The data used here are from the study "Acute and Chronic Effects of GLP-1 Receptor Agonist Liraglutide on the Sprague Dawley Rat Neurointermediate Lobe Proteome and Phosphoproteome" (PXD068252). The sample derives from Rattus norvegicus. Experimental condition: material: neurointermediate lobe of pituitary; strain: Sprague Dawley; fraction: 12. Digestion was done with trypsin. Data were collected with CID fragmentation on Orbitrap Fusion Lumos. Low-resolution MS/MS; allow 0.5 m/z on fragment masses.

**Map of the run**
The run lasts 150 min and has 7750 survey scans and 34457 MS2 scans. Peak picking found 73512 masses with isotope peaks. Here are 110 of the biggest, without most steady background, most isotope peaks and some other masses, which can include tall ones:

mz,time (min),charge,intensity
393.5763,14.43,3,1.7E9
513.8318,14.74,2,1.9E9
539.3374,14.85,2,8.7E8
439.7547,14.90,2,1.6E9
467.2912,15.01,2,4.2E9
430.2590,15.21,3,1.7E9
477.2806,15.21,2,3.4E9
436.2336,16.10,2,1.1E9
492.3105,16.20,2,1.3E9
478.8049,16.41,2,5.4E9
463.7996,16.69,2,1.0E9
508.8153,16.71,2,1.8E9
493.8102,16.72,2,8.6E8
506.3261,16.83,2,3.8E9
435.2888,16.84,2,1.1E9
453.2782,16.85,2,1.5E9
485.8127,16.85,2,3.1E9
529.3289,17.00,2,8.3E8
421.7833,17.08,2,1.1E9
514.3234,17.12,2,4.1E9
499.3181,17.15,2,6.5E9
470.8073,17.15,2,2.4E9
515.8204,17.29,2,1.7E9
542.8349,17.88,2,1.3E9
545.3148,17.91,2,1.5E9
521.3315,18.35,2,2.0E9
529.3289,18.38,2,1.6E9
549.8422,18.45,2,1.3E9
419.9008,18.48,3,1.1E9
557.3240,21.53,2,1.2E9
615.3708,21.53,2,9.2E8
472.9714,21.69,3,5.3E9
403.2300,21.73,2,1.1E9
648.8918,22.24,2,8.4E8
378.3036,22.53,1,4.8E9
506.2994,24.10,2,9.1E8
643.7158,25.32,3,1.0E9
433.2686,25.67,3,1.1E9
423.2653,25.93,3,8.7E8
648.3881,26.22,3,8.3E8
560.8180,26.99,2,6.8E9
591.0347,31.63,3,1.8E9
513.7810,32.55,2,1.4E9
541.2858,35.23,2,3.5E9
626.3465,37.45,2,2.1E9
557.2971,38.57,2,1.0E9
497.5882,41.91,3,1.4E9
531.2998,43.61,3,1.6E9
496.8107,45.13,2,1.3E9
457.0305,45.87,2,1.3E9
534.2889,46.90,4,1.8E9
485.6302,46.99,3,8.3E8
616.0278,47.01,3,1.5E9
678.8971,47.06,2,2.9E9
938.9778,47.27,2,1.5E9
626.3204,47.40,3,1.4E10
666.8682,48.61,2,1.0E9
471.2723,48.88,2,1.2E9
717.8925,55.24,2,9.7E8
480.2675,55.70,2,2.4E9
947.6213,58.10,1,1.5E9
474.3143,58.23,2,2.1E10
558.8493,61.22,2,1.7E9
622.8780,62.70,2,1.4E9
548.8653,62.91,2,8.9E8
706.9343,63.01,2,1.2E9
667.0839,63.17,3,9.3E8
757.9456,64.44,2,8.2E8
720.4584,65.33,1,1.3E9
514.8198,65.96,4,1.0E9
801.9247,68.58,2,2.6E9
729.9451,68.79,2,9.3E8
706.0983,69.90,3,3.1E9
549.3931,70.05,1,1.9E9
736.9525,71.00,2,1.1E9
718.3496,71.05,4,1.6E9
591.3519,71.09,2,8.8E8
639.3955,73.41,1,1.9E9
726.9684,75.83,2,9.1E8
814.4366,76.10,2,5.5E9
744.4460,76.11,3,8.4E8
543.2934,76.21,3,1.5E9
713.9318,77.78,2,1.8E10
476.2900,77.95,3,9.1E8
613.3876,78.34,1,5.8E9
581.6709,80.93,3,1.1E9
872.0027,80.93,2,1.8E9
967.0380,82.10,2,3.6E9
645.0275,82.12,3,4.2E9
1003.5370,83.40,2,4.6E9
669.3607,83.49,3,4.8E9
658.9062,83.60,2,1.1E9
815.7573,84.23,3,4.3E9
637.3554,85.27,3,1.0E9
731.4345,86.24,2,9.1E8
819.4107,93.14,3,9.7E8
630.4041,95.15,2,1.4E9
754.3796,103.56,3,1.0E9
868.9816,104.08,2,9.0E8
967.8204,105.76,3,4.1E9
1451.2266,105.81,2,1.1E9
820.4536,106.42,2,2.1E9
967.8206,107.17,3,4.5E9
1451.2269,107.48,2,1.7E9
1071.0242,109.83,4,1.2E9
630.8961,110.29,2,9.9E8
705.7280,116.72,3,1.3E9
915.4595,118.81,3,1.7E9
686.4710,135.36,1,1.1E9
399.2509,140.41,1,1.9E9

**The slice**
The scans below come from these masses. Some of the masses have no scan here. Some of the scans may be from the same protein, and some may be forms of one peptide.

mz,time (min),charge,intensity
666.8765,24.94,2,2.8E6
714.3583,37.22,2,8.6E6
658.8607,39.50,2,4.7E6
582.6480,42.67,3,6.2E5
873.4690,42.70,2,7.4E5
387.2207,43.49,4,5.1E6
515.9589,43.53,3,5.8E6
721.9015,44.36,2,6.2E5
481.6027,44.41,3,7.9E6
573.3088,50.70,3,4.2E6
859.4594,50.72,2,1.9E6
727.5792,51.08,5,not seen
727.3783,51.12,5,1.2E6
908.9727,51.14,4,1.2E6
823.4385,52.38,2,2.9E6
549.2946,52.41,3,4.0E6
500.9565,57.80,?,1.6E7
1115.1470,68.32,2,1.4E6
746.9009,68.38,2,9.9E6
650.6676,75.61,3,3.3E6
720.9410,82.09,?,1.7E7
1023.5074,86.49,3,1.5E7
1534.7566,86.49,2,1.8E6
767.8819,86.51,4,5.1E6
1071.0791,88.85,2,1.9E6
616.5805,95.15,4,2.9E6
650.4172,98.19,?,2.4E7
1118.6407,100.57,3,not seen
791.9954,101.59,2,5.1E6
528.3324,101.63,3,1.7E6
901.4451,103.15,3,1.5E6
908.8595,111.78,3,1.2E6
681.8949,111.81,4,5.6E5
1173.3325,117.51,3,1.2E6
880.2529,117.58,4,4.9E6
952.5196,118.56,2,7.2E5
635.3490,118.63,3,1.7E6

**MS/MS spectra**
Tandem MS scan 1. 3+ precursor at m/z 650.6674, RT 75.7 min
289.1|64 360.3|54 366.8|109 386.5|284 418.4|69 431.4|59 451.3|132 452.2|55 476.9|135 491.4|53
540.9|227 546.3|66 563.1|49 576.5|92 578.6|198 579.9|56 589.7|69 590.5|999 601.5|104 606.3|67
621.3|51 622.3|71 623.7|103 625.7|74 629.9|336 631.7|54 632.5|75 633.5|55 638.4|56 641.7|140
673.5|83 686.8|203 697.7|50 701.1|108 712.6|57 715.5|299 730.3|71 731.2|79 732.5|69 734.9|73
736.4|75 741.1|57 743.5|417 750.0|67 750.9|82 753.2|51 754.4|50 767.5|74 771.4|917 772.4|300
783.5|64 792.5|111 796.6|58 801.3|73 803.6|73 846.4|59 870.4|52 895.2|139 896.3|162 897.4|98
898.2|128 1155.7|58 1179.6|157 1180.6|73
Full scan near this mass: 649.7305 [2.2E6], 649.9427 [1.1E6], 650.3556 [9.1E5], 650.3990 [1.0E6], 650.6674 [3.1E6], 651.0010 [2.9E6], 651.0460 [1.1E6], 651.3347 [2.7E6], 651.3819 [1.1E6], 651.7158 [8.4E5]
Rank 1: [+304.2071]-ITC[+57.0215]LC[+57.0215]QVPQN[+0.9840]AANR [95%]
From: Alanine--tRNA ligase, cytoplasmic (Aars1, P50475)
Annotation: 289.1 (y(2)) | 360.3 (y(3)) | 386.5 (y(7)++) | 418.4 (b(1)) | 431.4 (y(4)) | 476.9 (b(5)++) | 540.9 (b(6)++) | 546.3 (y(5)) | 579.9 (y(10)++) | 590.5 (b(7)++) | 629.9 (b(8)-H2O++) | 771.4 (y(7)) | 772.4 (y(7) M+1) | 792.5 (b(4)) | 870.4 (y(8)) | 1179.6 (b(7)) | 1180.6 (b(7) M+1)

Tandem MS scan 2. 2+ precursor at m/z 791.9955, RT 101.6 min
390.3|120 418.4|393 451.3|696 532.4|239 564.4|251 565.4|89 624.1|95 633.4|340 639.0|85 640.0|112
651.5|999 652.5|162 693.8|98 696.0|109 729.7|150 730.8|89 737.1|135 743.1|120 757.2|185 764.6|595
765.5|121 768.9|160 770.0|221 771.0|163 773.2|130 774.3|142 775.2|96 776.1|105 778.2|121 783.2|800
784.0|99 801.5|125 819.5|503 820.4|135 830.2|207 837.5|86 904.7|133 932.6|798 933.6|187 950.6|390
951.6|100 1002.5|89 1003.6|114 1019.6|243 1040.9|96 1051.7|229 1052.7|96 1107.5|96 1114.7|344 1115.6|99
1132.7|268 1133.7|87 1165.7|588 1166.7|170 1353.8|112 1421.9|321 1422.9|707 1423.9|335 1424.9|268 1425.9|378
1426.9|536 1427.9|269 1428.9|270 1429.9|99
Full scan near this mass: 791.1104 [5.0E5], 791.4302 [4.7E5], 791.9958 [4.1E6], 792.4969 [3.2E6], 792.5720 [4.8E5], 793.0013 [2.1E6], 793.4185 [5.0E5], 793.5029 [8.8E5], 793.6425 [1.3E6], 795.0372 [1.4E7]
Rank 1: [+304.2071]-LNTWISLK[+304.2071] [99%]
From: Bifunctional phosphoribosylaminoimidazole carboxylase/phosphoribosylaminoimidazole succinocarboxamide synthetase (Paics, P51583)
Annotation: 390.3 (a(1)) | 418.4 (b(1)) | 451.3 (y(1)) | 532.4 (b(2)) | 564.4 (y(2)) | 565.4 (y(2) M+1) | 633.4 (b(3)) | 651.5 (y(3)) | 652.5 (y(3) M+1) | 764.6 (y(4)) | 765.5 (y(4) M+1) | 783.2 (parent-H2O++) | 801.5 (b(4)-H2O) | 819.5 (b(4)) | 820.4 (b(4) M+1) | 932.6 (b(5)) | 950.6 (y(5)) | 951.6 (y(5) M+1) | 1019.6 (b(6)) | 1051.7 (y(6)) | 1052.7 (y(6) M+1) | 1114.7 (b(7)-H2O) | 1115.6 (b(7)-H2O M+1) | 1132.7 (b(7)) | 1133.7 (b(7) M+1) | 1165.7 (y(7)) | 1166.7 (y(7) M+1)

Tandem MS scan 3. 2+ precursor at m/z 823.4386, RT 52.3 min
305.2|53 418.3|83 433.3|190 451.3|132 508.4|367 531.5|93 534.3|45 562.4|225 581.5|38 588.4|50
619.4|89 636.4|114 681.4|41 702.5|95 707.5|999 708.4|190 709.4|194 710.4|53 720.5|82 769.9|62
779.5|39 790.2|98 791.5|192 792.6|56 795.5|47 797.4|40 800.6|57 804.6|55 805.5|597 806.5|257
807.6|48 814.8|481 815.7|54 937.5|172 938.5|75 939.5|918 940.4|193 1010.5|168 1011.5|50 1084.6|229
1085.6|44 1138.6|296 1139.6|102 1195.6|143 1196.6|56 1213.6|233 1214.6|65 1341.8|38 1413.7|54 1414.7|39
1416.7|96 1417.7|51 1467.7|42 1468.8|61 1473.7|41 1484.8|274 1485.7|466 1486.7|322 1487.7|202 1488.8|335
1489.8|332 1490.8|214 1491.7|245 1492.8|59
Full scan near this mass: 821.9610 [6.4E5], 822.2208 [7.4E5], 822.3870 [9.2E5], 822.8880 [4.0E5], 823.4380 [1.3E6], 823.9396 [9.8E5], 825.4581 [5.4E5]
Rank 1: [+304.2071]-QEFDDAQGK[+304.2071] [99%]
From: Utrophin (Utrn, G3V7L1)
Annotation: 433.3 (b(1)) | 451.3 (y(1)) | 508.4 (y(2)) | 534.3 (a(2)) | 562.4 (b(2)) | 619.4 (y(3)-NH3) | 636.4 (y(3)) | 681.4 (a(3)) | 707.5 (y(4)) | 708.4 (y(4) M+1) | 709.4 (b(3)) | 710.4 (b(3) M+1) | 804.6 (y(5)-H2O) | 805.5 (y(5)-NH3) | 806.5 (y(5)-NH3 M+1) | 814.8 (parent-H2O++) | 937.5 (y(6)) | 938.5 (y(6) M+1) | 939.5 (b(5)) | 940.4 (b(5) M+1) | 1010.5 (b(6)) | 1011.5 (b(6) M+1) | 1084.6 (y(7)) | 1085.6 (y(7) M+1) | 1138.6 (b(7)) | 1139.6 (b(7) M+1) | 1195.6 (b(8)) | 1213.6 (y(8)) | 1214.6 (y(8) M+1)

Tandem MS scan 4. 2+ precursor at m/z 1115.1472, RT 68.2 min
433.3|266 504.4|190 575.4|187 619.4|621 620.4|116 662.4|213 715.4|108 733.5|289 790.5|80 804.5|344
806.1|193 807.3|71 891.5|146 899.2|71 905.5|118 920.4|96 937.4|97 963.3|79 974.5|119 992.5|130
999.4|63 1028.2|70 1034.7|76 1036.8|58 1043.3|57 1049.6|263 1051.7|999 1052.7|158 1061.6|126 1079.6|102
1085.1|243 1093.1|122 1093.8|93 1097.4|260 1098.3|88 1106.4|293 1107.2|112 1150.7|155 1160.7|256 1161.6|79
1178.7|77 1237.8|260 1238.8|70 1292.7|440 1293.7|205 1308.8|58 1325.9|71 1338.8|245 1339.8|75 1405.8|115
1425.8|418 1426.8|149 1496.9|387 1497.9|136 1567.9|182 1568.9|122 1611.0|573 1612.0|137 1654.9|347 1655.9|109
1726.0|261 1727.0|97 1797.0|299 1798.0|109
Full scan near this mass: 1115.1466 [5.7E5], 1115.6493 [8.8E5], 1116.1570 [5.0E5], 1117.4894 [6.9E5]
Rank 1: [+304.2071]-QAASAASTSVK[+304.2071]PIFSR [99%]
From: NADH dehydrogenase [ubiquinone] 1 alpha subcomplex subunit 6 (Ndufa6, D4A3V2)
Annotation: 433.3 (b(1)) | 504.4 (b(2)) | 575.4 (b(3)) | 619.4 (y(5)) | 620.4 (y(5) M+1) | 662.4 (b(4)) | 715.4 (b(5)-H2O) | 733.5 (b(5)) | 804.5 (b(6)) | 806.1 (b(11)++) | 891.5 (b(7)) | 899.2 (y(15)++) | 974.5 (b(8)-H2O) | 992.5 (b(8)) | 1028.2 (b(15)++) | 1034.7 (y(6)-NH3) | 1051.7 (y(6)) | 1052.7 (y(6) M+1) | 1061.6 (b(9)-H2O) | 1079.6 (b(9)) | 1106.4 (parent-H2O++) | 1150.7 (y(7)) | 1160.7 (b(10)-H2O) | 1178.7 (b(10)) | 1237.8 (y(8)) | 1238.8 (y(8) M+1) | 1338.8 (y(9)) | 1339.8 (y(9) M+1) | 1425.8 (y(10)) | 1426.8 (y(10) M+1) | 1496.9 (y(11)) | 1497.9 (y(11) M+1) | 1567.9 (y(12)) | 1568.9 (y(12) M+1) | 1611.0 (b(11)) | 1612.0 (b(11) M+1) | 1654.9 (y(13)) | 1655.9 (y(13) M+1) | 1726.0 (y(14)) | 1727.0 (y(14) M+1) | 1797.0 (y(15)) | 1798.0 (y(15) M+1)

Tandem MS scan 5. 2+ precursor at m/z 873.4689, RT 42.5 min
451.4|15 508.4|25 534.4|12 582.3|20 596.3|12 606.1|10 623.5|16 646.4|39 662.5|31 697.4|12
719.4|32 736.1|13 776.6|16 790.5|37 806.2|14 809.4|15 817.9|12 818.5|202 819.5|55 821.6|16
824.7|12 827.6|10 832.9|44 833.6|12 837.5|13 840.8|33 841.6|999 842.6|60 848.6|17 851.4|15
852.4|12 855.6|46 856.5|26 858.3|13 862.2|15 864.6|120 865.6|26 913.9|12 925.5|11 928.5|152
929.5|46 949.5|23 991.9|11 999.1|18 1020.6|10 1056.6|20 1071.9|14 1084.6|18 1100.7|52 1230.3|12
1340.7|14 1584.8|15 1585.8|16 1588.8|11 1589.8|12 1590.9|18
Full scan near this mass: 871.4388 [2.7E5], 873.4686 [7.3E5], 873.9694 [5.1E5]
Rank 1: [+304.2071]-TQQGVPGQPM[+15.9949]NLR [99%]
From: Receptor-type tyrosine-protein phosphatase S (Ptprs, Q64605)
Annotation: 646.4 (y(5)) | 662.5 (b(3)) | 719.4 (b(4)) | 790.5 (a(5)) | 818.5 (b(5)) | 819.5 (b(5) M+1) | 864.6 (parent-H2O++) | 928.5 (y(8)) | 929.5 (y(8) M+1) | 1100.7 (b(8))

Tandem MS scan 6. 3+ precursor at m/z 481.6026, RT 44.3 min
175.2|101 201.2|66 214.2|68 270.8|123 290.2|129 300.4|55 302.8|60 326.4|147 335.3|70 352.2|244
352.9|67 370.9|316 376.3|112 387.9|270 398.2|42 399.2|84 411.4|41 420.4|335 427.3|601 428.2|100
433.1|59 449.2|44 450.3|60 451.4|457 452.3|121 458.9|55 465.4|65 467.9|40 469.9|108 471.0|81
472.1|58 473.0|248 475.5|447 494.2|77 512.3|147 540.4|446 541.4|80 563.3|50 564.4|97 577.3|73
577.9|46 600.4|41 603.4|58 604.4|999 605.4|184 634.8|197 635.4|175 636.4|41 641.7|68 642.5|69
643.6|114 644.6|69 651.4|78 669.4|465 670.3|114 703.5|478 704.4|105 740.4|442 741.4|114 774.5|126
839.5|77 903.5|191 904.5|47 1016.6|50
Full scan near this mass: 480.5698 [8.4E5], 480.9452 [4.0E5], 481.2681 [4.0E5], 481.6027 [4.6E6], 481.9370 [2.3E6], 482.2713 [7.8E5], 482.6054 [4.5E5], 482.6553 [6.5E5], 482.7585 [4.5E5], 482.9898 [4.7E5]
Rank 1: [+304.2071]-AVEVAELHDR [99%]
From: Intraflagellar transport protein 140 homolog (Ift140, F1LY69)
Annotation: 175.2 (y(1)) | 214.2 (y(3)++) | 270.8 (y(4)++) | 290.2 (y(2)) | 326.4 (y(5)-H2O++) | 335.3 (y(5)++) | 352.2 (b(4)++) | 370.9 (y(6)++) | 376.3 (b(1)) | 387.9 (b(5)++) | 420.4 (y(7)++) | 427.3 (y(3)) | 428.2 (y(3) M+1) | 540.4 (y(4)) | 541.4 (y(4) M+1) | 577.3 (b(8)++) | 604.4 (b(3)) | 605.4 (b(3) M+1) | 634.8 (b(9)++) | 651.4 (y(5)-H2O) | 669.4 (y(5)) | 670.3 (y(5) M+1) | 703.5 (b(4)) | 704.4 (b(4) M+1) | 740.4 (y(6)) | 741.4 (y(6) M+1) | 774.5 (b(5)) | 839.5 (y(7)) | 903.5 (b(6)) | 904.5 (b(6) M+1) | 1016.6 (b(7))

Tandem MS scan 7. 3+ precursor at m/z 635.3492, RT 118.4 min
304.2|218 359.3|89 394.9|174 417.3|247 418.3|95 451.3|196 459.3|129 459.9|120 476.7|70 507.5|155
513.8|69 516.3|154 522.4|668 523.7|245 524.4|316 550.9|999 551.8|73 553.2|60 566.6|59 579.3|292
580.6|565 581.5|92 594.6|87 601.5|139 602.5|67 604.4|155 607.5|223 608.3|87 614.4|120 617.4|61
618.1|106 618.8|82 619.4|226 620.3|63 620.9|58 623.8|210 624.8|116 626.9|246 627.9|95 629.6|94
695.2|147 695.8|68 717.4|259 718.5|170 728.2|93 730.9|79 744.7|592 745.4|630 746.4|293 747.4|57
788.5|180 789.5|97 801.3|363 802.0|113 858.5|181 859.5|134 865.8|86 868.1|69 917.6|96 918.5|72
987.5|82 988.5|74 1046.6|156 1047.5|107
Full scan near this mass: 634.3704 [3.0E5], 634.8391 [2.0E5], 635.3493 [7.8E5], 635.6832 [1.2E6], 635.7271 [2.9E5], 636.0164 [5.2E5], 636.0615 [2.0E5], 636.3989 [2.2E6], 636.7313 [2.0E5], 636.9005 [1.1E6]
Rank 1: [+304.2071]-EGLLAEEINDVLER [99%]
From: Utrophin (Utrn, G3V7L1)
Annotation: 304.2 (y(2)) | 417.3 (y(3)) | 418.3 (y(3) M+1) | 516.3 (y(4)) | 580.6 (b(8)++) | 594.6 (y(10)++) | 604.4 (b(3)) | 629.6 (parent-H2O+++) | 695.2 (b(10)++) | 717.4 (b(4)) | 744.7 (b(11)++) | 745.4 (y(6)) | 746.4 (y(6) M+1) | 788.5 (b(5)) | 789.5 (b(5) M+1) | 801.3 (b(12)++) | 858.5 (y(7)) | 865.8 (b(13)++) | 917.6 (b(6)) | 918.5 (b(6) M+1) | 987.5 (y(8)) | 1046.6 (b(7)) | 1047.5 (b(7) M+1)

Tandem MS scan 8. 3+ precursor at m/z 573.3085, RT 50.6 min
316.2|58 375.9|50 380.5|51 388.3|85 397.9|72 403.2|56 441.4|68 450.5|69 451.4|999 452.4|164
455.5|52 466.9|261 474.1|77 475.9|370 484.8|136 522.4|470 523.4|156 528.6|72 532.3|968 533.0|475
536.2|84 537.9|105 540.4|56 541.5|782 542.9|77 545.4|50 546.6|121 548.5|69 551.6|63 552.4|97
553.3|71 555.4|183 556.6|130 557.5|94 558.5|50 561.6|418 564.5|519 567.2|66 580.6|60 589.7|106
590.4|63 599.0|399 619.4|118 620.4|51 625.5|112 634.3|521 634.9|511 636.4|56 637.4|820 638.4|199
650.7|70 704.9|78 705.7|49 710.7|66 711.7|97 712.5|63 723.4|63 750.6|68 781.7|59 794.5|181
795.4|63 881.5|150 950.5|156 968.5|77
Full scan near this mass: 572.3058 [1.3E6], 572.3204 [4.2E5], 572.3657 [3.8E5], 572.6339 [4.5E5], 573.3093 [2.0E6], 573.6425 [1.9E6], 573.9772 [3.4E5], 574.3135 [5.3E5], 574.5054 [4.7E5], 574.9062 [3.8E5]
Rank 1: [+304.2071]-SESDASSLDAK[+304.2071] [99%]
From: Ankyrin 2 (Ank2, A0A0G2KAS9)
Annotation: 397.9 (b(5)++) | 441.4 (b(6)++) | 451.4 (y(1)) | 452.4 (y(1) M+1) | 475.9 (b(7)-H2O++) | 484.8 (b(7)++) | 522.4 (y(2)) | 523.4 (y(2) M+1) | 532.3 (b(8)-H2O++) | 541.5 (b(8)++) | 599.0 (b(9)++) | 619.4 (y(3)-H2O) | 625.5 (b(10)-H2O++) | 634.3 (b(10)++) | 637.4 (y(3)) | 638.4 (y(3) M+1) | 723.4 (b(4)) | 750.6 (y(4)) | 794.5 (b(5)) | 795.4 (b(5) M+1) | 881.5 (b(6)) | 950.5 (b(7)-H2O) | 968.5 (b(7))

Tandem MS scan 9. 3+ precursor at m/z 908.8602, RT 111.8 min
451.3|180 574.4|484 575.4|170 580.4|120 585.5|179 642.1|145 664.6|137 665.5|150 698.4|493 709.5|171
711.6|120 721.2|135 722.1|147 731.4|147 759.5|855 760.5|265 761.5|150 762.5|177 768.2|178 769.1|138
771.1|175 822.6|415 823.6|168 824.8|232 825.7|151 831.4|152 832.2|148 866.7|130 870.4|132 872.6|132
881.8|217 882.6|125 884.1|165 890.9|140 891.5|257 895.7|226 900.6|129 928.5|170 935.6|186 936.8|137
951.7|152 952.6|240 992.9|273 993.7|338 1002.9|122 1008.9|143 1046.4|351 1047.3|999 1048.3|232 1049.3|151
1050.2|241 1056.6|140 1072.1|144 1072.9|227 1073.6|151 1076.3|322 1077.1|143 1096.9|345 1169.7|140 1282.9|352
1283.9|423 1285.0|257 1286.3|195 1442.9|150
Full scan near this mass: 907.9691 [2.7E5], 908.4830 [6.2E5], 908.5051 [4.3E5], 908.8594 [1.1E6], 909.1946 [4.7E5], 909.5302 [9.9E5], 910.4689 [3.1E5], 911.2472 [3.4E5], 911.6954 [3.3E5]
Rank 1: [+304.2071]-IGVPQEQLC[+57.0215]LPLHILEEK[+304.2071] [99%]
From: Leucine rich repeats and calponin homology domain containing 3 (Lrch3, A0A8I5ZJI0)
Annotation: 451.3 (y(1)) | 574.4 (b(3)) | 575.4 (b(3) M+1) | 580.4 (y(2)) | 642.1 (y(8)++) | 665.5 (b(9)++) | 698.4 (y(9)++) | 709.5 (y(3)) | 722.1 (b(10)++) | 822.6 (y(4)) | 823.6 (y(4) M+1) | 895.7 (b(13)++) | 900.6 (a(6)) | 928.5 (b(6)) | 935.6 (y(5)) | 936.8 (y(5) M+1) | 1008.9 (b(15)++) | 1056.6 (b(7)) | 1076.3 (y(15)++) | 1169.7 (b(8)) | 1282.9 (y(8)) | 1442.9 (b(10))

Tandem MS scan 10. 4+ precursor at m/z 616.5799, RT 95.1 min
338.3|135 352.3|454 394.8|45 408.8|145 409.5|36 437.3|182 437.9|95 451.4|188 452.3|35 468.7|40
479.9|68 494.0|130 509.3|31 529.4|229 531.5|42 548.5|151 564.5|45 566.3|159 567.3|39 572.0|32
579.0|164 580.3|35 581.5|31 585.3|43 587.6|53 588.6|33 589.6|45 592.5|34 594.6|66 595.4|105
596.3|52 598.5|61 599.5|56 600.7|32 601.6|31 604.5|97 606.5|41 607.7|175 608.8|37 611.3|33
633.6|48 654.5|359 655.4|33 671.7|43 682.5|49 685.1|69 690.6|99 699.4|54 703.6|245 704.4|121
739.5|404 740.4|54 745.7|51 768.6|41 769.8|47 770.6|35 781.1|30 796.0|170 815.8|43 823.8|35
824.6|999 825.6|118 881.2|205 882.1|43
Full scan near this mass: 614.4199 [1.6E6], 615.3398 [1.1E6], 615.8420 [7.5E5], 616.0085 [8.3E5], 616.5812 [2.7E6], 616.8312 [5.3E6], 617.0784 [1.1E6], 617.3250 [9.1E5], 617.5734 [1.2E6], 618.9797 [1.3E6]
Rank 1: [+304.2071]-GFGHIGIAVPDVYEAC[+57.0215]K[+304.2071] with a sodium ion in place of a proton (+21.982 Da) (unlocalised) [90%]
From: Lactoylglutathione lyase (Glo1, Q6P7Q4)
Annotation: 352.3 (b(4)++) | 408.8 (b(5)++) | 437.3 (b(6)++) | 451.4 (y(1)) | 452.3 (y(1) M+1) | 494.0 (b(7)++) | 509.3 (b(2)) | 529.4 (b(8)++) | 548.5 (y(6)++ or b(3)-H2O) | 566.3 (b(3)) | 567.3 (b(3) M+1) | 579.0 (b(9)++) | 654.5 (y(8)++) | 682.5 (y(3)) | 739.5 (y(10)++) | 796.0 (y(11)++) | 824.6 (y(12)++) | 881.2 (y(13)++)

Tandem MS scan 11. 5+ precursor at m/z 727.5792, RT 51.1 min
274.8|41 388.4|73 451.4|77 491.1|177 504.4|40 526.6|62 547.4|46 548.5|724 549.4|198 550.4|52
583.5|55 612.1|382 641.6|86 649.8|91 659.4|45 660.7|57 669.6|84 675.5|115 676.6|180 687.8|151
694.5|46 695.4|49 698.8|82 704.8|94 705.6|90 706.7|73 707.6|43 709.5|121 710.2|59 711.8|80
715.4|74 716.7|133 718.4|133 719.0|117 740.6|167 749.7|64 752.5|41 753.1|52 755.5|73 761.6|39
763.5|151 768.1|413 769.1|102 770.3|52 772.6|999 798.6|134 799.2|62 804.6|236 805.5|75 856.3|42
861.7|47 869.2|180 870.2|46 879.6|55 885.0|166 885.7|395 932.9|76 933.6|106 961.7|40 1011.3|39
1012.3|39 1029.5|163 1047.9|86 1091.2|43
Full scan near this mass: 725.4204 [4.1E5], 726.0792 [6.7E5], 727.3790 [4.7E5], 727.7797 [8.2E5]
Rank 1: [+304.2071]-ASPVPEDHAEAAGAEQGGDSTEGNAK[+304.2071]PK[+304.2071] selected as M+1 [99%]
From: Opioid growth factor receptor-like protein 1 (Ogfrl1, Q4KLH3)
Annotation: 274.8 (y(2)++) | 451.4 (y(1)) | 491.1 (y(3)++) | 526.6 (y(4)++) | 548.5 (y(2)) | 549.4 (y(2) M+1) | 583.5 (y(5)++) | 612.1 (y(6)++) | 659.4 (b(4)) | 669.6 (b(10)++) | 704.8 (b(11)++) | 719.0 (y(16)+++) | 740.6 (b(12)++) | 804.6 (b(14)++) | 869.2 (b(15)++) | 885.0 (y(12)++) | 885.7 (b(6)) | 961.7 (b(17)++) | 1029.5 (b(26)+++) | 1047.9 (b(19)++) | 1091.2 (b(20)++)

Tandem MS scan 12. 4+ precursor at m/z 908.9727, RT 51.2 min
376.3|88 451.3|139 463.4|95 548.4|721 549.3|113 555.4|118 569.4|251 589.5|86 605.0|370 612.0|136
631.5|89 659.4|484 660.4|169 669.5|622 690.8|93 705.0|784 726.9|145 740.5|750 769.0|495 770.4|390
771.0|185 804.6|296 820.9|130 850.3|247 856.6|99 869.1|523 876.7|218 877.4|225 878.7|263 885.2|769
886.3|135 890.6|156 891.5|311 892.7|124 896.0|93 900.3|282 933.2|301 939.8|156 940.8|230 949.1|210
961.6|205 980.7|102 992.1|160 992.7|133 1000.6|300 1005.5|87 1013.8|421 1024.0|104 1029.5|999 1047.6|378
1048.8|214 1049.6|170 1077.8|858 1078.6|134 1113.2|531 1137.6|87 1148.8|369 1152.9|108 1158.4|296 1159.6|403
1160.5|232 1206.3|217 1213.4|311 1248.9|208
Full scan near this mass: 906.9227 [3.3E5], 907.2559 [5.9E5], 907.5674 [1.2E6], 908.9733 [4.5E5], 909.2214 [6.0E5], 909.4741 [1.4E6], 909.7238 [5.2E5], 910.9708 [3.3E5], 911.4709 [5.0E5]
Rank 1: [+304.2071]-ASPVPEDHAEAAGAEQGGDSTEGNAK[+304.2071]PK[+304.2071] [99%]
From: Opioid growth factor receptor-like protein 1 (Ogfrl1, Q4KLH3)
Annotation: 376.3 (b(1)) | 451.3 (y(1)) | 463.4 (b(2)) | 548.4 (y(2)) | 549.3 (y(2) M+1) | 569.4 (b(8)++) | 605.0 (b(9)++) | 612.0 (y(6)++) | 631.5 (a(4)) | 659.4 (b(4)) | 660.4 (b(4) M+1) | 669.5 (b(10)++) | 705.0 (b(11)++) | 740.5 (b(12)++) | 769.0 (b(13)++) | 804.6 (b(14)++) | 856.6 (y(11)++) | 869.1 (b(15)++) | 878.7 (y(21)+++) | 933.2 (b(16)++) | 949.1 (y(13)++) | 961.6 (b(17)++) | 980.7 (y(3)) | 1000.6 (b(7)) | 1013.8 (y(14)++) | 1029.5 (b(26)+++) | 1047.6 (b(19)++) | 1077.8 (y(16)++) | 1113.2 (y(17)++) | 1137.6 (b(8)) | 1148.8 (y(18)++) | 1206.3 (b(22)++) | 1213.4 (y(19)++) | 1248.9 (y(20)++)

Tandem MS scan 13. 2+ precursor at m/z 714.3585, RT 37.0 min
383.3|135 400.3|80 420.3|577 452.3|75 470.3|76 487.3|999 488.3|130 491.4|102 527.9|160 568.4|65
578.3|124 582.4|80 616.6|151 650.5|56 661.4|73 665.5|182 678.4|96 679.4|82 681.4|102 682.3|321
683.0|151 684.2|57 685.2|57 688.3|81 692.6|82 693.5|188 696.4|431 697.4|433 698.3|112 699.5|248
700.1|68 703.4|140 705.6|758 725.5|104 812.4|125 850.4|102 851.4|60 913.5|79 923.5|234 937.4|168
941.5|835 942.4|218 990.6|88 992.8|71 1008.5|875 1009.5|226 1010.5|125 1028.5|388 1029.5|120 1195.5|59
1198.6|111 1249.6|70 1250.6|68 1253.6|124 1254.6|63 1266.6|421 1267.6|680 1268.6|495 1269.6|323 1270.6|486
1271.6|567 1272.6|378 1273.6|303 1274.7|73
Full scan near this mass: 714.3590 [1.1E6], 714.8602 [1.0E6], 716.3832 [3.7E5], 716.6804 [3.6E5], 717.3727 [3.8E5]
Rank 1: [+304.2071]-DASFSESPQR [99%]
From: Utrophin (Utrn, G3V7L1)
Annotation: 383.3 (y(3)-NH3) | 400.3 (y(3)) | 420.3 (b(1)) | 470.3 (y(4)-NH3) | 487.3 (y(4)) | 488.3 (y(4) M+1) | 491.4 (b(2)) | 578.3 (b(3)) | 697.4 (a(4)) | 703.4 (y(6)) | 705.6 (parent-H2O++) | 725.5 (b(4)) | 812.4 (b(5)) | 850.4 (y(7)) | 851.4 (y(7) M+1) | 913.5 (a(6)) | 923.5 (b(6)-H2O) | 937.4 (y(8)) | 941.5 (b(6)) | 942.4 (b(6) M+1) | 1008.5 (y(9)) | 1009.5 (y(9) M+1) | 1028.5 (b(7)) | 1029.5 (b(7) M+1) | 1253.6 (b(9)) | 1254.6 (b(9) M+1)

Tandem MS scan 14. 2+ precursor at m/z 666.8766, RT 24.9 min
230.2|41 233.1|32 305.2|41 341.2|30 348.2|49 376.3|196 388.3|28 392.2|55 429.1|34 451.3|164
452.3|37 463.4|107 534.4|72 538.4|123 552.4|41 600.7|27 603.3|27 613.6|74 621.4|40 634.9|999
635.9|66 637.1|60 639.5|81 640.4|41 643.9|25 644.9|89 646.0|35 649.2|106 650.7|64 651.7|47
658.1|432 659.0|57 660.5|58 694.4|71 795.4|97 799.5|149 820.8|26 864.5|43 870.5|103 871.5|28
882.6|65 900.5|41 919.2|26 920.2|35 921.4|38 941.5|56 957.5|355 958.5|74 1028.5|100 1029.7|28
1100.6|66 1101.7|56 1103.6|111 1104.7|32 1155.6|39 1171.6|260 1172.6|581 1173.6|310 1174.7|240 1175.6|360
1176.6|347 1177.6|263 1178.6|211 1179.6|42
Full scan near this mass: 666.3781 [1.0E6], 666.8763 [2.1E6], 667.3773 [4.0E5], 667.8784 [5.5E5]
Rank 1: [+304.2071]-ASAC[+57.0215]TSK[+304.2071] [99%]
From: SAM and SH3 domain containing 1 (Sash1, A0A8I6GLI1)
Annotation: 348.2 (a(1)) | 376.3 (b(1)) | 451.3 (y(1)) | 452.3 (y(1) M+1) | 463.4 (b(2)) | 534.4 (b(3)) | 538.4 (y(2)) | 621.4 (y(3)-H2O) | 639.5 (y(3)) | 640.4 (y(3) M+1) | 658.1 (parent-H2O++) | 694.4 (b(4)) | 795.4 (b(5)) | 799.5 (y(4)) | 864.5 (b(6)-H2O) | 870.5 (y(5)) | 871.5 (y(5) M+1) | 882.6 (b(6)) | 957.5 (y(6)) | 958.5 (y(6) M+1)

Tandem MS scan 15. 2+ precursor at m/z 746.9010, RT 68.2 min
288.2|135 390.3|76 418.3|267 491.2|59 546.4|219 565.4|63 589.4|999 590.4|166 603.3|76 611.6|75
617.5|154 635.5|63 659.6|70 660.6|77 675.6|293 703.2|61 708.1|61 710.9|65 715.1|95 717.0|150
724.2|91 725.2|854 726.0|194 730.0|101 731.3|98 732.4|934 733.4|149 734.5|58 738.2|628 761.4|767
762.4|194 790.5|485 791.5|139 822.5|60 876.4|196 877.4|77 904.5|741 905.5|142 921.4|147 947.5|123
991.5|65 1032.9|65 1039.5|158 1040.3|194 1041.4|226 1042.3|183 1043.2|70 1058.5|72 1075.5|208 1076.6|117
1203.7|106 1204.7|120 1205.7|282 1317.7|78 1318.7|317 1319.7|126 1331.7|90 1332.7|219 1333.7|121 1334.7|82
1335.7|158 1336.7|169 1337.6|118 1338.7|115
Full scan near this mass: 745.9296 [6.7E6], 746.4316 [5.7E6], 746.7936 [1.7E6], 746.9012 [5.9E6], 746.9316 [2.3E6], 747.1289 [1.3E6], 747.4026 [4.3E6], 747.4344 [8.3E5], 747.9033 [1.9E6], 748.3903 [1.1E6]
Rank 1: [+304.2071]-LQAN[+0.9840]GDSLVDR [99%]
From: Collectin-12 (Colec12, Q4V885)
Annotation: 390.3 (a(1)) | 418.3 (b(1)) | 546.4 (b(2)) | 589.4 (y(5)) | 590.4 (y(5) M+1) | 617.5 (b(3)) | 732.4 (b(4)) | 733.4 (b(4) M+1) | 738.2 (parent-H2O++) | 761.4 (y(7)) | 762.4 (y(7) M+1) | 876.4 (y(8)) | 877.4 (y(8) M+1) | 904.5 (b(6)) | 905.5 (b(6) M+1) | 947.5 (y(9)) | 991.5 (b(7)) | 1058.5 (y(10)-NH3) | 1075.5 (y(10)) | 1076.6 (y(10) M+1) | 1203.7 (b(9)) | 1318.7 (b(10)) | 1319.7 (b(10) M+1)

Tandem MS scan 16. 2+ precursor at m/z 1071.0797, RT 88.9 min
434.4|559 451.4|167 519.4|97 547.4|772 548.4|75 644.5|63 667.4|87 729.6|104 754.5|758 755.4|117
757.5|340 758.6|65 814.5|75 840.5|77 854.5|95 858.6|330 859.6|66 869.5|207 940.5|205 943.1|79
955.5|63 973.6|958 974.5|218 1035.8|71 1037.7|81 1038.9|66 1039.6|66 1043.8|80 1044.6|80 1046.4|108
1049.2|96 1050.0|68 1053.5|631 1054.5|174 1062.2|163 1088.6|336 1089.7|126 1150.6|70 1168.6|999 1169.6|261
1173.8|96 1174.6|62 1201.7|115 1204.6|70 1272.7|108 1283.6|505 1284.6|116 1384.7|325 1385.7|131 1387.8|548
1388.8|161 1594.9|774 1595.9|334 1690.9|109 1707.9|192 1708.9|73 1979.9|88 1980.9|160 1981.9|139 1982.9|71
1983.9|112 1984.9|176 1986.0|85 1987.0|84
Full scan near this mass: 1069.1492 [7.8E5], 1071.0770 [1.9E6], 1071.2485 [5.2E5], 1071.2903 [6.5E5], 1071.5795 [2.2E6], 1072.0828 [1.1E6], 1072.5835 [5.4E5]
Rank 1: [+304.2071]-ELPITN[+0.9840]DIADSSEK[+304.2071] [99%]
From: Ankyrin 2 (Ank2, A0A0G2KAS9)
Annotation: 434.4 (b(1)) | 451.4 (y(1)) | 519.4 (a(2)) | 547.4 (b(2)) | 548.4 (b(2) M+1) | 644.5 (b(3)) | 667.4 (y(3)) | 729.6 (a(4)) | 754.5 (y(4)) | 755.4 (y(4) M+1) | 757.5 (b(4)) | 758.6 (b(4) M+1) | 840.5 (b(5)-H2O) | 854.5 (y(13)++) | 858.6 (b(5)) | 859.6 (b(5) M+1) | 869.5 (y(5)) | 940.5 (y(6)) | 955.5 (b(6)-H2O) | 973.6 (b(6)) | 974.5 (b(6) M+1) | 1035.8 (y(7)-H2O) | 1053.5 (y(7)) | 1054.5 (y(7) M+1) | 1062.2 (parent-H2O++) | 1088.6 (b(7)) | 1089.7 (b(7) M+1) | 1150.6 (y(8)-H2O) | 1168.6 (y(8)) | 1169.6 (y(8) M+1) | 1201.7 (b(8)) | 1272.7 (b(9)) | 1283.6 (y(9)) | 1284.6 (y(9) M+1) | 1384.7 (y(10)) | 1385.7 (y(10) M+1) | 1387.8 (b(10)) | 1388.8 (b(10) M+1) | 1594.9 (y(12)) | 1595.9 (y(12) M+1) | 1690.9 (b(13)) | 1707.9 (y(13)) | 1708.9 (y(13) M+1)

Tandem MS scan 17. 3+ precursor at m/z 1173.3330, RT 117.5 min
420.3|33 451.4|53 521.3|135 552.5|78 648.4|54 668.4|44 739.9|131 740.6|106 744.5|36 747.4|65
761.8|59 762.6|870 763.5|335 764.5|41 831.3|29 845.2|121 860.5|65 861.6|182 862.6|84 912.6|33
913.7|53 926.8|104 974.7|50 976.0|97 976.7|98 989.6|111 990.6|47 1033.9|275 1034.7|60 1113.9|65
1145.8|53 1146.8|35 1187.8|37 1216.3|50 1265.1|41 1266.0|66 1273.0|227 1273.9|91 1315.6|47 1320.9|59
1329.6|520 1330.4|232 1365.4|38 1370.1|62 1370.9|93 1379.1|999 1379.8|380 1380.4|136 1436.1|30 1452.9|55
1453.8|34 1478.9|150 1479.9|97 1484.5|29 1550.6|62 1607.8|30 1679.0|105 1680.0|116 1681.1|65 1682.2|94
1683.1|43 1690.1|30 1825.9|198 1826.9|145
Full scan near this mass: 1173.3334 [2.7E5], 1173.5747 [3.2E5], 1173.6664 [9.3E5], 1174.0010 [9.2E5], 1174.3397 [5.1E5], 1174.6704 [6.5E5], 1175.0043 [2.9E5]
Rank 1: [+304.2071]-DVEVLEGK[+304.2071]PIYVDC[+57.0215]FGNLVPLTK[+304.2071] [99%]
From: Ankyrin 2 (Ank2, A0A0G2KAS9)
Annotation: 420.3 (b(1)) | 451.4 (y(1)) | 552.5 (y(2)) | 648.4 (b(3)) | 739.9 (b(8)++) | 744.5 (y(4)-H2O) | 747.4 (b(4)) | 762.6 (y(4)) | 763.5 (y(4) M+1) | 845.2 (b(10)++) | 860.5 (b(5)) | 861.6 (y(5)) | 862.6 (y(5) M+1) | 926.8 (b(11)++) | 974.7 (y(6)) | 976.0 (b(12)++) | 989.6 (b(6)) | 990.6 (b(6) M+1) | 1033.9 (b(13)++ or y(22)+++) | 1113.9 (b(14)++) | 1145.8 (y(8)) | 1146.8 (y(8) M+1) | 1273.0 (b(17)++) | 1329.6 (b(18)++ or y(18)++) | 1379.1 (b(19)++) | 1436.1 (y(20)++) | 1452.9 (y(10)) | 1453.8 (y(10) M+1) | 1478.9 (b(8)) | 1479.9 (b(8) M+1)

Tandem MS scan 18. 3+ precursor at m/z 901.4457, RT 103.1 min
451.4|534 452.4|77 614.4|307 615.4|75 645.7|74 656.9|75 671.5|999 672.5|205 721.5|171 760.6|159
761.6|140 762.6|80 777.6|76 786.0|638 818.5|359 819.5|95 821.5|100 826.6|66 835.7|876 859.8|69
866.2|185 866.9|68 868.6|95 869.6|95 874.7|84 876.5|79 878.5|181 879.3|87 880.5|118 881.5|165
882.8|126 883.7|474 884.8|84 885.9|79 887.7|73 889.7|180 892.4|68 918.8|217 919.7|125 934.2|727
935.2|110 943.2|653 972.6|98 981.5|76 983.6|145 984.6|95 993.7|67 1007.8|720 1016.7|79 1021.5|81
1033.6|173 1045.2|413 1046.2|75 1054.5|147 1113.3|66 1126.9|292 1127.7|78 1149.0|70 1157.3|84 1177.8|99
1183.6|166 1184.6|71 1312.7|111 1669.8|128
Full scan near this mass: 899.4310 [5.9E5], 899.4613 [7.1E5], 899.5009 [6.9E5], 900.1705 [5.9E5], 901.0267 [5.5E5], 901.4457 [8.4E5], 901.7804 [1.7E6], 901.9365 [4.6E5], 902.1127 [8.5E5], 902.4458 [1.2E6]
Rank 1: [+42.0106]-MK[+304.2071]DDFAEEEEVQSFGYK[+304.2071] [99%]
From: Collectin-12 (Colec12, Q4V885)
Annotation: 451.4 (y(1)) | 452.4 (y(1) M+1) | 614.4 (y(2)) | 615.4 (y(2) M+1) | 656.9 (b(8)++) | 671.5 (y(3)) | 672.5 (y(3) M+1) | 721.5 (b(9)++ or b(3)) | 760.6 (y(10)++) | 786.0 (b(10)++) | 818.5 (y(4)) | 826.6 (b(11)-H2O++) | 835.7 (b(11)++) | 887.7 (y(5)-H2O) | 934.2 (y(13)++) | 943.2 (b(13)++) | 983.6 (b(5)) | 984.6 (b(5) M+1) | 1007.8 (b(14)-H2O++) | 1033.6 (y(6)) | 1045.2 (b(15)++) | 1054.5 (b(6)) | 1126.9 (b(16)++) | 1183.6 (b(7)) | 1184.6 (b(7) M+1) | 1312.7 (b(8)) | 1669.8 (b(11))

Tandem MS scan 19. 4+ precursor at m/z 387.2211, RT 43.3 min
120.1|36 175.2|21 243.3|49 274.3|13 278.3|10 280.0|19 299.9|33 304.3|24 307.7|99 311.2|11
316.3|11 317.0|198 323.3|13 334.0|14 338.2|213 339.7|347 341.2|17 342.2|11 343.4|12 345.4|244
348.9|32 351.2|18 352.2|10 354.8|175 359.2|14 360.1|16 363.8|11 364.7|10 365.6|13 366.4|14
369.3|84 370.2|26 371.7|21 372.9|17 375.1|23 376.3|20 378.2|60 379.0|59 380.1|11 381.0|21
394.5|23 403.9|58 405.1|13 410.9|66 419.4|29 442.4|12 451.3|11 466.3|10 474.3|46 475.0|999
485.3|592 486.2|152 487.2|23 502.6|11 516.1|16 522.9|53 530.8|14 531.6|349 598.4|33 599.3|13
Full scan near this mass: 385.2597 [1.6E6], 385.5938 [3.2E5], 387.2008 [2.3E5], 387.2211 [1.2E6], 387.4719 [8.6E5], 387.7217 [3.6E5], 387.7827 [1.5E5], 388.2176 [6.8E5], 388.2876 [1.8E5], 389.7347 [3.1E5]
Rank 1: [+304.2071]-HHLQQLFYR [98%]
From: Zinc transporter ZIP6 (Slc39a6, Q4V887)
Annotation: 120.1 (imm. F) | 175.2 (y(1)) | 299.9 (y(4)++) | 317.0 (b(5)+++) | 338.2 (y(2)) | 354.8 (b(6)+++ or y(5)-H2O++) | 369.3 (y(8)+++) | 410.9 (b(4)++) | 475.0 (b(5)++) | 485.3 (y(3)) | 486.2 (y(3) M+1) | 531.6 (b(6)++) | 598.4 (y(4)) | 599.3 (y(4) M+1)

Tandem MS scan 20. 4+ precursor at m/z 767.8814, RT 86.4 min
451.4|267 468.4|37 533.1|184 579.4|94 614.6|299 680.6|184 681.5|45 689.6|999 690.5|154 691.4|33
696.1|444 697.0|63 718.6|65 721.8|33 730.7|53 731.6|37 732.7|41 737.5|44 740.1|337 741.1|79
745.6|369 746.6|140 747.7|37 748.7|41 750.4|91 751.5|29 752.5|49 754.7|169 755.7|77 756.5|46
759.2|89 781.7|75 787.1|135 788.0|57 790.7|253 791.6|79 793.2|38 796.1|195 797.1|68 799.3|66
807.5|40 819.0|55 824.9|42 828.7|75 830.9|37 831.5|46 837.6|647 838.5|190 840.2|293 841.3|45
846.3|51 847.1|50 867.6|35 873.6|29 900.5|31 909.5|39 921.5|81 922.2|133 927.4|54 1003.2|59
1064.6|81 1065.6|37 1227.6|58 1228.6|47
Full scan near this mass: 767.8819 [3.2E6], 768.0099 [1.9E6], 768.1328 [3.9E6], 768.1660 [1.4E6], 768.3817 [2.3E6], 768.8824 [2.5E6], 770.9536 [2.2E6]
Rank 1: [+304.2071]-MQDQQEYYVTTPGAEVEDTQK[+304.2071] [99%]
From: Ankyrin 2 (Ank2, A0A0G2KAS9)
Annotation: 451.4 (y(1)) | 533.1 (b(6)++) | 579.4 (y(2)) | 614.6 (b(7)++) | 680.6 (y(3)) | 681.5 (y(3) M+1) | 689.6 (y(10)++) | 696.1 (b(8)++) | 740.1 (y(11)++) | 745.6 (b(9)++) | 787.1 (b(10)-H2O++) | 790.7 (y(12)++) | 796.1 (b(10)++) | 807.5 (b(4)) | 837.6 (b(11)-H2O++) | 840.2 (y(13)++) | 921.5 (y(14)++) | 1003.2 (y(15)++) | 1064.6 (b(6)) | 1065.6 (b(6) M+1) | 1227.6 (b(7)) | 1228.6 (b(7) M+1)

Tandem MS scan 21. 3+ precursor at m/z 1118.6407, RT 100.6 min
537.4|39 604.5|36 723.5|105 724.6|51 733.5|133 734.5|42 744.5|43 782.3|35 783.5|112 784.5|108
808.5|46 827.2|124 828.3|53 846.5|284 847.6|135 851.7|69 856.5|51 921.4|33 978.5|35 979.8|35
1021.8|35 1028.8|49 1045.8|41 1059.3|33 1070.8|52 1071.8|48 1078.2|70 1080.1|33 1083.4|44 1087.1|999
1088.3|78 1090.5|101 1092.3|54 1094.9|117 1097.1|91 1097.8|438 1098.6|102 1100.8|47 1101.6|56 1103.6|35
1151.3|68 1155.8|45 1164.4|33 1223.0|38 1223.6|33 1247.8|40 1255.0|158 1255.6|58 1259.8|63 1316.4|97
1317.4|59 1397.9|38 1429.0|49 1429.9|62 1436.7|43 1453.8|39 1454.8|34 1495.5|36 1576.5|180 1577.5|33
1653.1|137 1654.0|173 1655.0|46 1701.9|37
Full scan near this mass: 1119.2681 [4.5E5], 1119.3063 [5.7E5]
Rank 1: [+304.2071]-SVIEIPTAPM[+15.9949]ENVPSAEIK[+304.2071]PQIPIR [90%]
From: Ankyrin 2 (Ank2, A0A0G2KAS9)
Annotation: 604.5 (b(3)) | 723.5 (y(6)) | 724.6 (y(6) M+1) | 733.5 (b(4)) | 734.5 (b(4) M+1) | 827.2 (y(12)++) | 846.5 (b(5)) | 847.6 (b(5) M+1) | 851.7 (b(13)++) | 1097.8 (b(8)-H2O) | 1098.6 (b(8)-H2O M+1) | 1255.0 (y(20)++) | 1316.4 (b(19)++) | 1397.9 (y(9)) | 1429.0 (b(21)++) | 1653.1 (y(12)) | 1654.0 (y(12) M+1) | 1701.9 (b(13))

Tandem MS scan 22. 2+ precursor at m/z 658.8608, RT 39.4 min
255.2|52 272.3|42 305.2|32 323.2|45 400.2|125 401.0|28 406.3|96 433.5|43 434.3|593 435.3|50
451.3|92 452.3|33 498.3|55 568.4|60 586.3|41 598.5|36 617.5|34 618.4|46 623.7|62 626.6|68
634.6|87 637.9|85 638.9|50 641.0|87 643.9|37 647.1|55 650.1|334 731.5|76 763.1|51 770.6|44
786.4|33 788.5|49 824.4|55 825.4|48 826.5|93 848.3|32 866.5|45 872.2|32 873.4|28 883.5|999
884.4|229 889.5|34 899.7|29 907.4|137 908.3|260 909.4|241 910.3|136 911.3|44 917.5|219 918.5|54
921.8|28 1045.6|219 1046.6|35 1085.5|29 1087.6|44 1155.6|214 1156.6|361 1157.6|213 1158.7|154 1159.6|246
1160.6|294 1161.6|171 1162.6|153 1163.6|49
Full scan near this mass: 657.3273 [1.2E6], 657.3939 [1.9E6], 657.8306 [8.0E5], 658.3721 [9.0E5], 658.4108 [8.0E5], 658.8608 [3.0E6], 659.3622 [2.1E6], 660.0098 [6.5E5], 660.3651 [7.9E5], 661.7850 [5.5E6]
Rank 1: [+304.2071]-EPSLGEQPR [99%]
From: Microtubule crosslinking factor 1 (Mtcl1, A0A8I6AVZ7)
Annotation: 255.2 (y(2)-NH3) | 272.3 (y(2)) | 400.2 (y(3)) | 401.0 (y(3) M+1) | 406.3 (a(1)) | 434.3 (b(1)) | 435.3 (b(1) M+1) | 568.4 (y(5)-H2O) | 586.3 (y(5)) | 618.4 (b(3)) | 650.1 (parent-H2O++) | 731.5 (b(4)) | 786.4 (y(7)) | 788.5 (b(5)) | 866.5 (y(8)-NH3) | 883.5 (y(8)) | 884.4 (y(8) M+1) | 889.5 (a(6)) | 917.5 (b(6)) | 918.5 (b(6) M+1) | 1045.6 (b(7)) | 1046.6 (b(7) M+1)

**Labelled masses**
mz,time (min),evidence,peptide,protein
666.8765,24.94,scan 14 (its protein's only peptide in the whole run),[+304.2071]-ASAC[+57.0215]TSK[+304.2071],Sash1 (rests on one peptide)
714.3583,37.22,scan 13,[+304.2071]-DASFSESPQR,Utrn
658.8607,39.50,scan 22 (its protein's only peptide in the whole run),[+304.2071]-EPSLGEQPR,Mtcl1 (rests on one peptide)
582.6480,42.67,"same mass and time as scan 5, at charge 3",[+304.2071]-TQQGVPGQPM[+15.9949]NLR,Ptprs
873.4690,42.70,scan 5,[+304.2071]-TQQGVPGQPM[+15.9949]NLR,Ptprs
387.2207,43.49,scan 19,[+304.2071]-HHLQQLFYR,Slc39a6
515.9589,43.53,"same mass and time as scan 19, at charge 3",[+304.2071]-HHLQQLFYR,Slc39a6
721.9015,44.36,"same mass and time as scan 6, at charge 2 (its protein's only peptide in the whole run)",[+304.2071]-AVEVAELHDR,Ift140 (rests on one peptide)
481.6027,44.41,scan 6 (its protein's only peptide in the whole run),[+304.2071]-AVEVAELHDR,Ift140 (rests on one peptide)
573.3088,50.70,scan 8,[+304.2071]-SESDASSLDAK[+304.2071],Ank2
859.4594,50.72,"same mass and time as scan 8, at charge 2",[+304.2071]-SESDASSLDAK[+304.2071],Ank2
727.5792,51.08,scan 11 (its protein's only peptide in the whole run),[+304.2071]-ASPVPEDHAEAAGAEQGGDSTEGNAK[+304.2071]PK[+304.2071] selected as M+1,Ogfrl1 (rests on one peptide)
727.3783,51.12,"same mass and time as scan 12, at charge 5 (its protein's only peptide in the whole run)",[+304.2071]-ASPVPEDHAEAAGAEQGGDSTEGNAK[+304.2071]PK[+304.2071],Ogfrl1 (rests on one peptide)
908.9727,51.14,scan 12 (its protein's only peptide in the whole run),[+304.2071]-ASPVPEDHAEAAGAEQGGDSTEGNAK[+304.2071]PK[+304.2071],Ogfrl1 (rests on one peptide)
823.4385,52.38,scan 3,[+304.2071]-QEFDDAQGK[+304.2071],Utrn
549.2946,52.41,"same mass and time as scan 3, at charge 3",[+304.2071]-QEFDDAQGK[+304.2071],Utrn
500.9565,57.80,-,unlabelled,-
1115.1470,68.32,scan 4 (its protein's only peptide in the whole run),[+304.2071]-QAASAASTSVK[+304.2071]PIFSR,Ndufa6 (rests on one peptide)
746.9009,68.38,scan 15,[+304.2071]-LQAN[+0.9840]GDSLVDR,Colec12
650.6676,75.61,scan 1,[+304.2071]-ITC[+57.0215]LC[+57.0215]QVPQN[+0.9840]AANR,Aars1
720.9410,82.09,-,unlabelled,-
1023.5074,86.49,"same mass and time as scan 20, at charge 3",[+304.2071]-MQDQQEYYVTTPGAEVEDTQK[+304.2071],Ank2
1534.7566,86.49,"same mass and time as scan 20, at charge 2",[+304.2071]-MQDQQEYYVTTPGAEVEDTQK[+304.2071],Ank2
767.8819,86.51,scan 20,[+304.2071]-MQDQQEYYVTTPGAEVEDTQK[+304.2071],Ank2
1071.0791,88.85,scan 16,[+304.2071]-ELPITN[+0.9840]DIADSSEK[+304.2071],Ank2
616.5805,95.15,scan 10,[+304.2071]-GFGHIGIAVPDVYEAC[+57.0215]K[+304.2071] + a sodium ion in place of a proton (+21.982 Da) (site open),Glo1
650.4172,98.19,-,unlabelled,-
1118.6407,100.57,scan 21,[+304.2071]-SVIEIPTAPM[+15.9949]ENVPSAEIK[+304.2071]PQIPIR,Ank2
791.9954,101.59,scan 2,[+304.2071]-LNTWISLK[+304.2071],Paics
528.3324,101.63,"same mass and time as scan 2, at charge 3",[+304.2071]-LNTWISLK[+304.2071],Paics
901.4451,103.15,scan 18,[+42.0106]-MK[+304.2071]DDFAEEEEVQSFGYK[+304.2071],Colec12
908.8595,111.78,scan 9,[+304.2071]-IGVPQEQLC[+57.0215]LPLHILEEK[+304.2071],Lrch3
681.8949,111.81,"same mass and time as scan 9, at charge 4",[+304.2071]-IGVPQEQLC[+57.0215]LPLHILEEK[+304.2071],Lrch3
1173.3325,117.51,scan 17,[+304.2071]-DVEVLEGK[+304.2071]PIYVDC[+57.0215]FGNLVPLTK[+304.2071],Ank2
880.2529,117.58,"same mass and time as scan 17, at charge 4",[+304.2071]-DVEVLEGK[+304.2071]PIYVDC[+57.0215]FGNLVPLTK[+304.2071],Ank2
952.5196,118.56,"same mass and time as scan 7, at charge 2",[+304.2071]-EGLLAEEINDVLER,Utrn
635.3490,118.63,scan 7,[+304.2071]-EGLLAEEINDVLER,Utrn

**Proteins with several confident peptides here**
- Scans 3, 7 and 13: 3 peptides of Utrophin (Utrn, G3V7L1). These scans cover residues 762-775, 823-832 and 988-996 of its 3419 residues.
- Scans 8, 16, 17, 20 and 21: 5 peptides of Ankyrin 2 (Ank2, A0A0G2KAS9). These scans cover residues 1387-1409, 2295-2308, 3290-3314, 3397-3407 and 3762-3782 of its 4013 residues.
- Scans 15 and 18: 2 peptides of Collectin-12 (Colec12, Q4V885). These scans cover residues 1-17 and 139-149 of its 742 residues.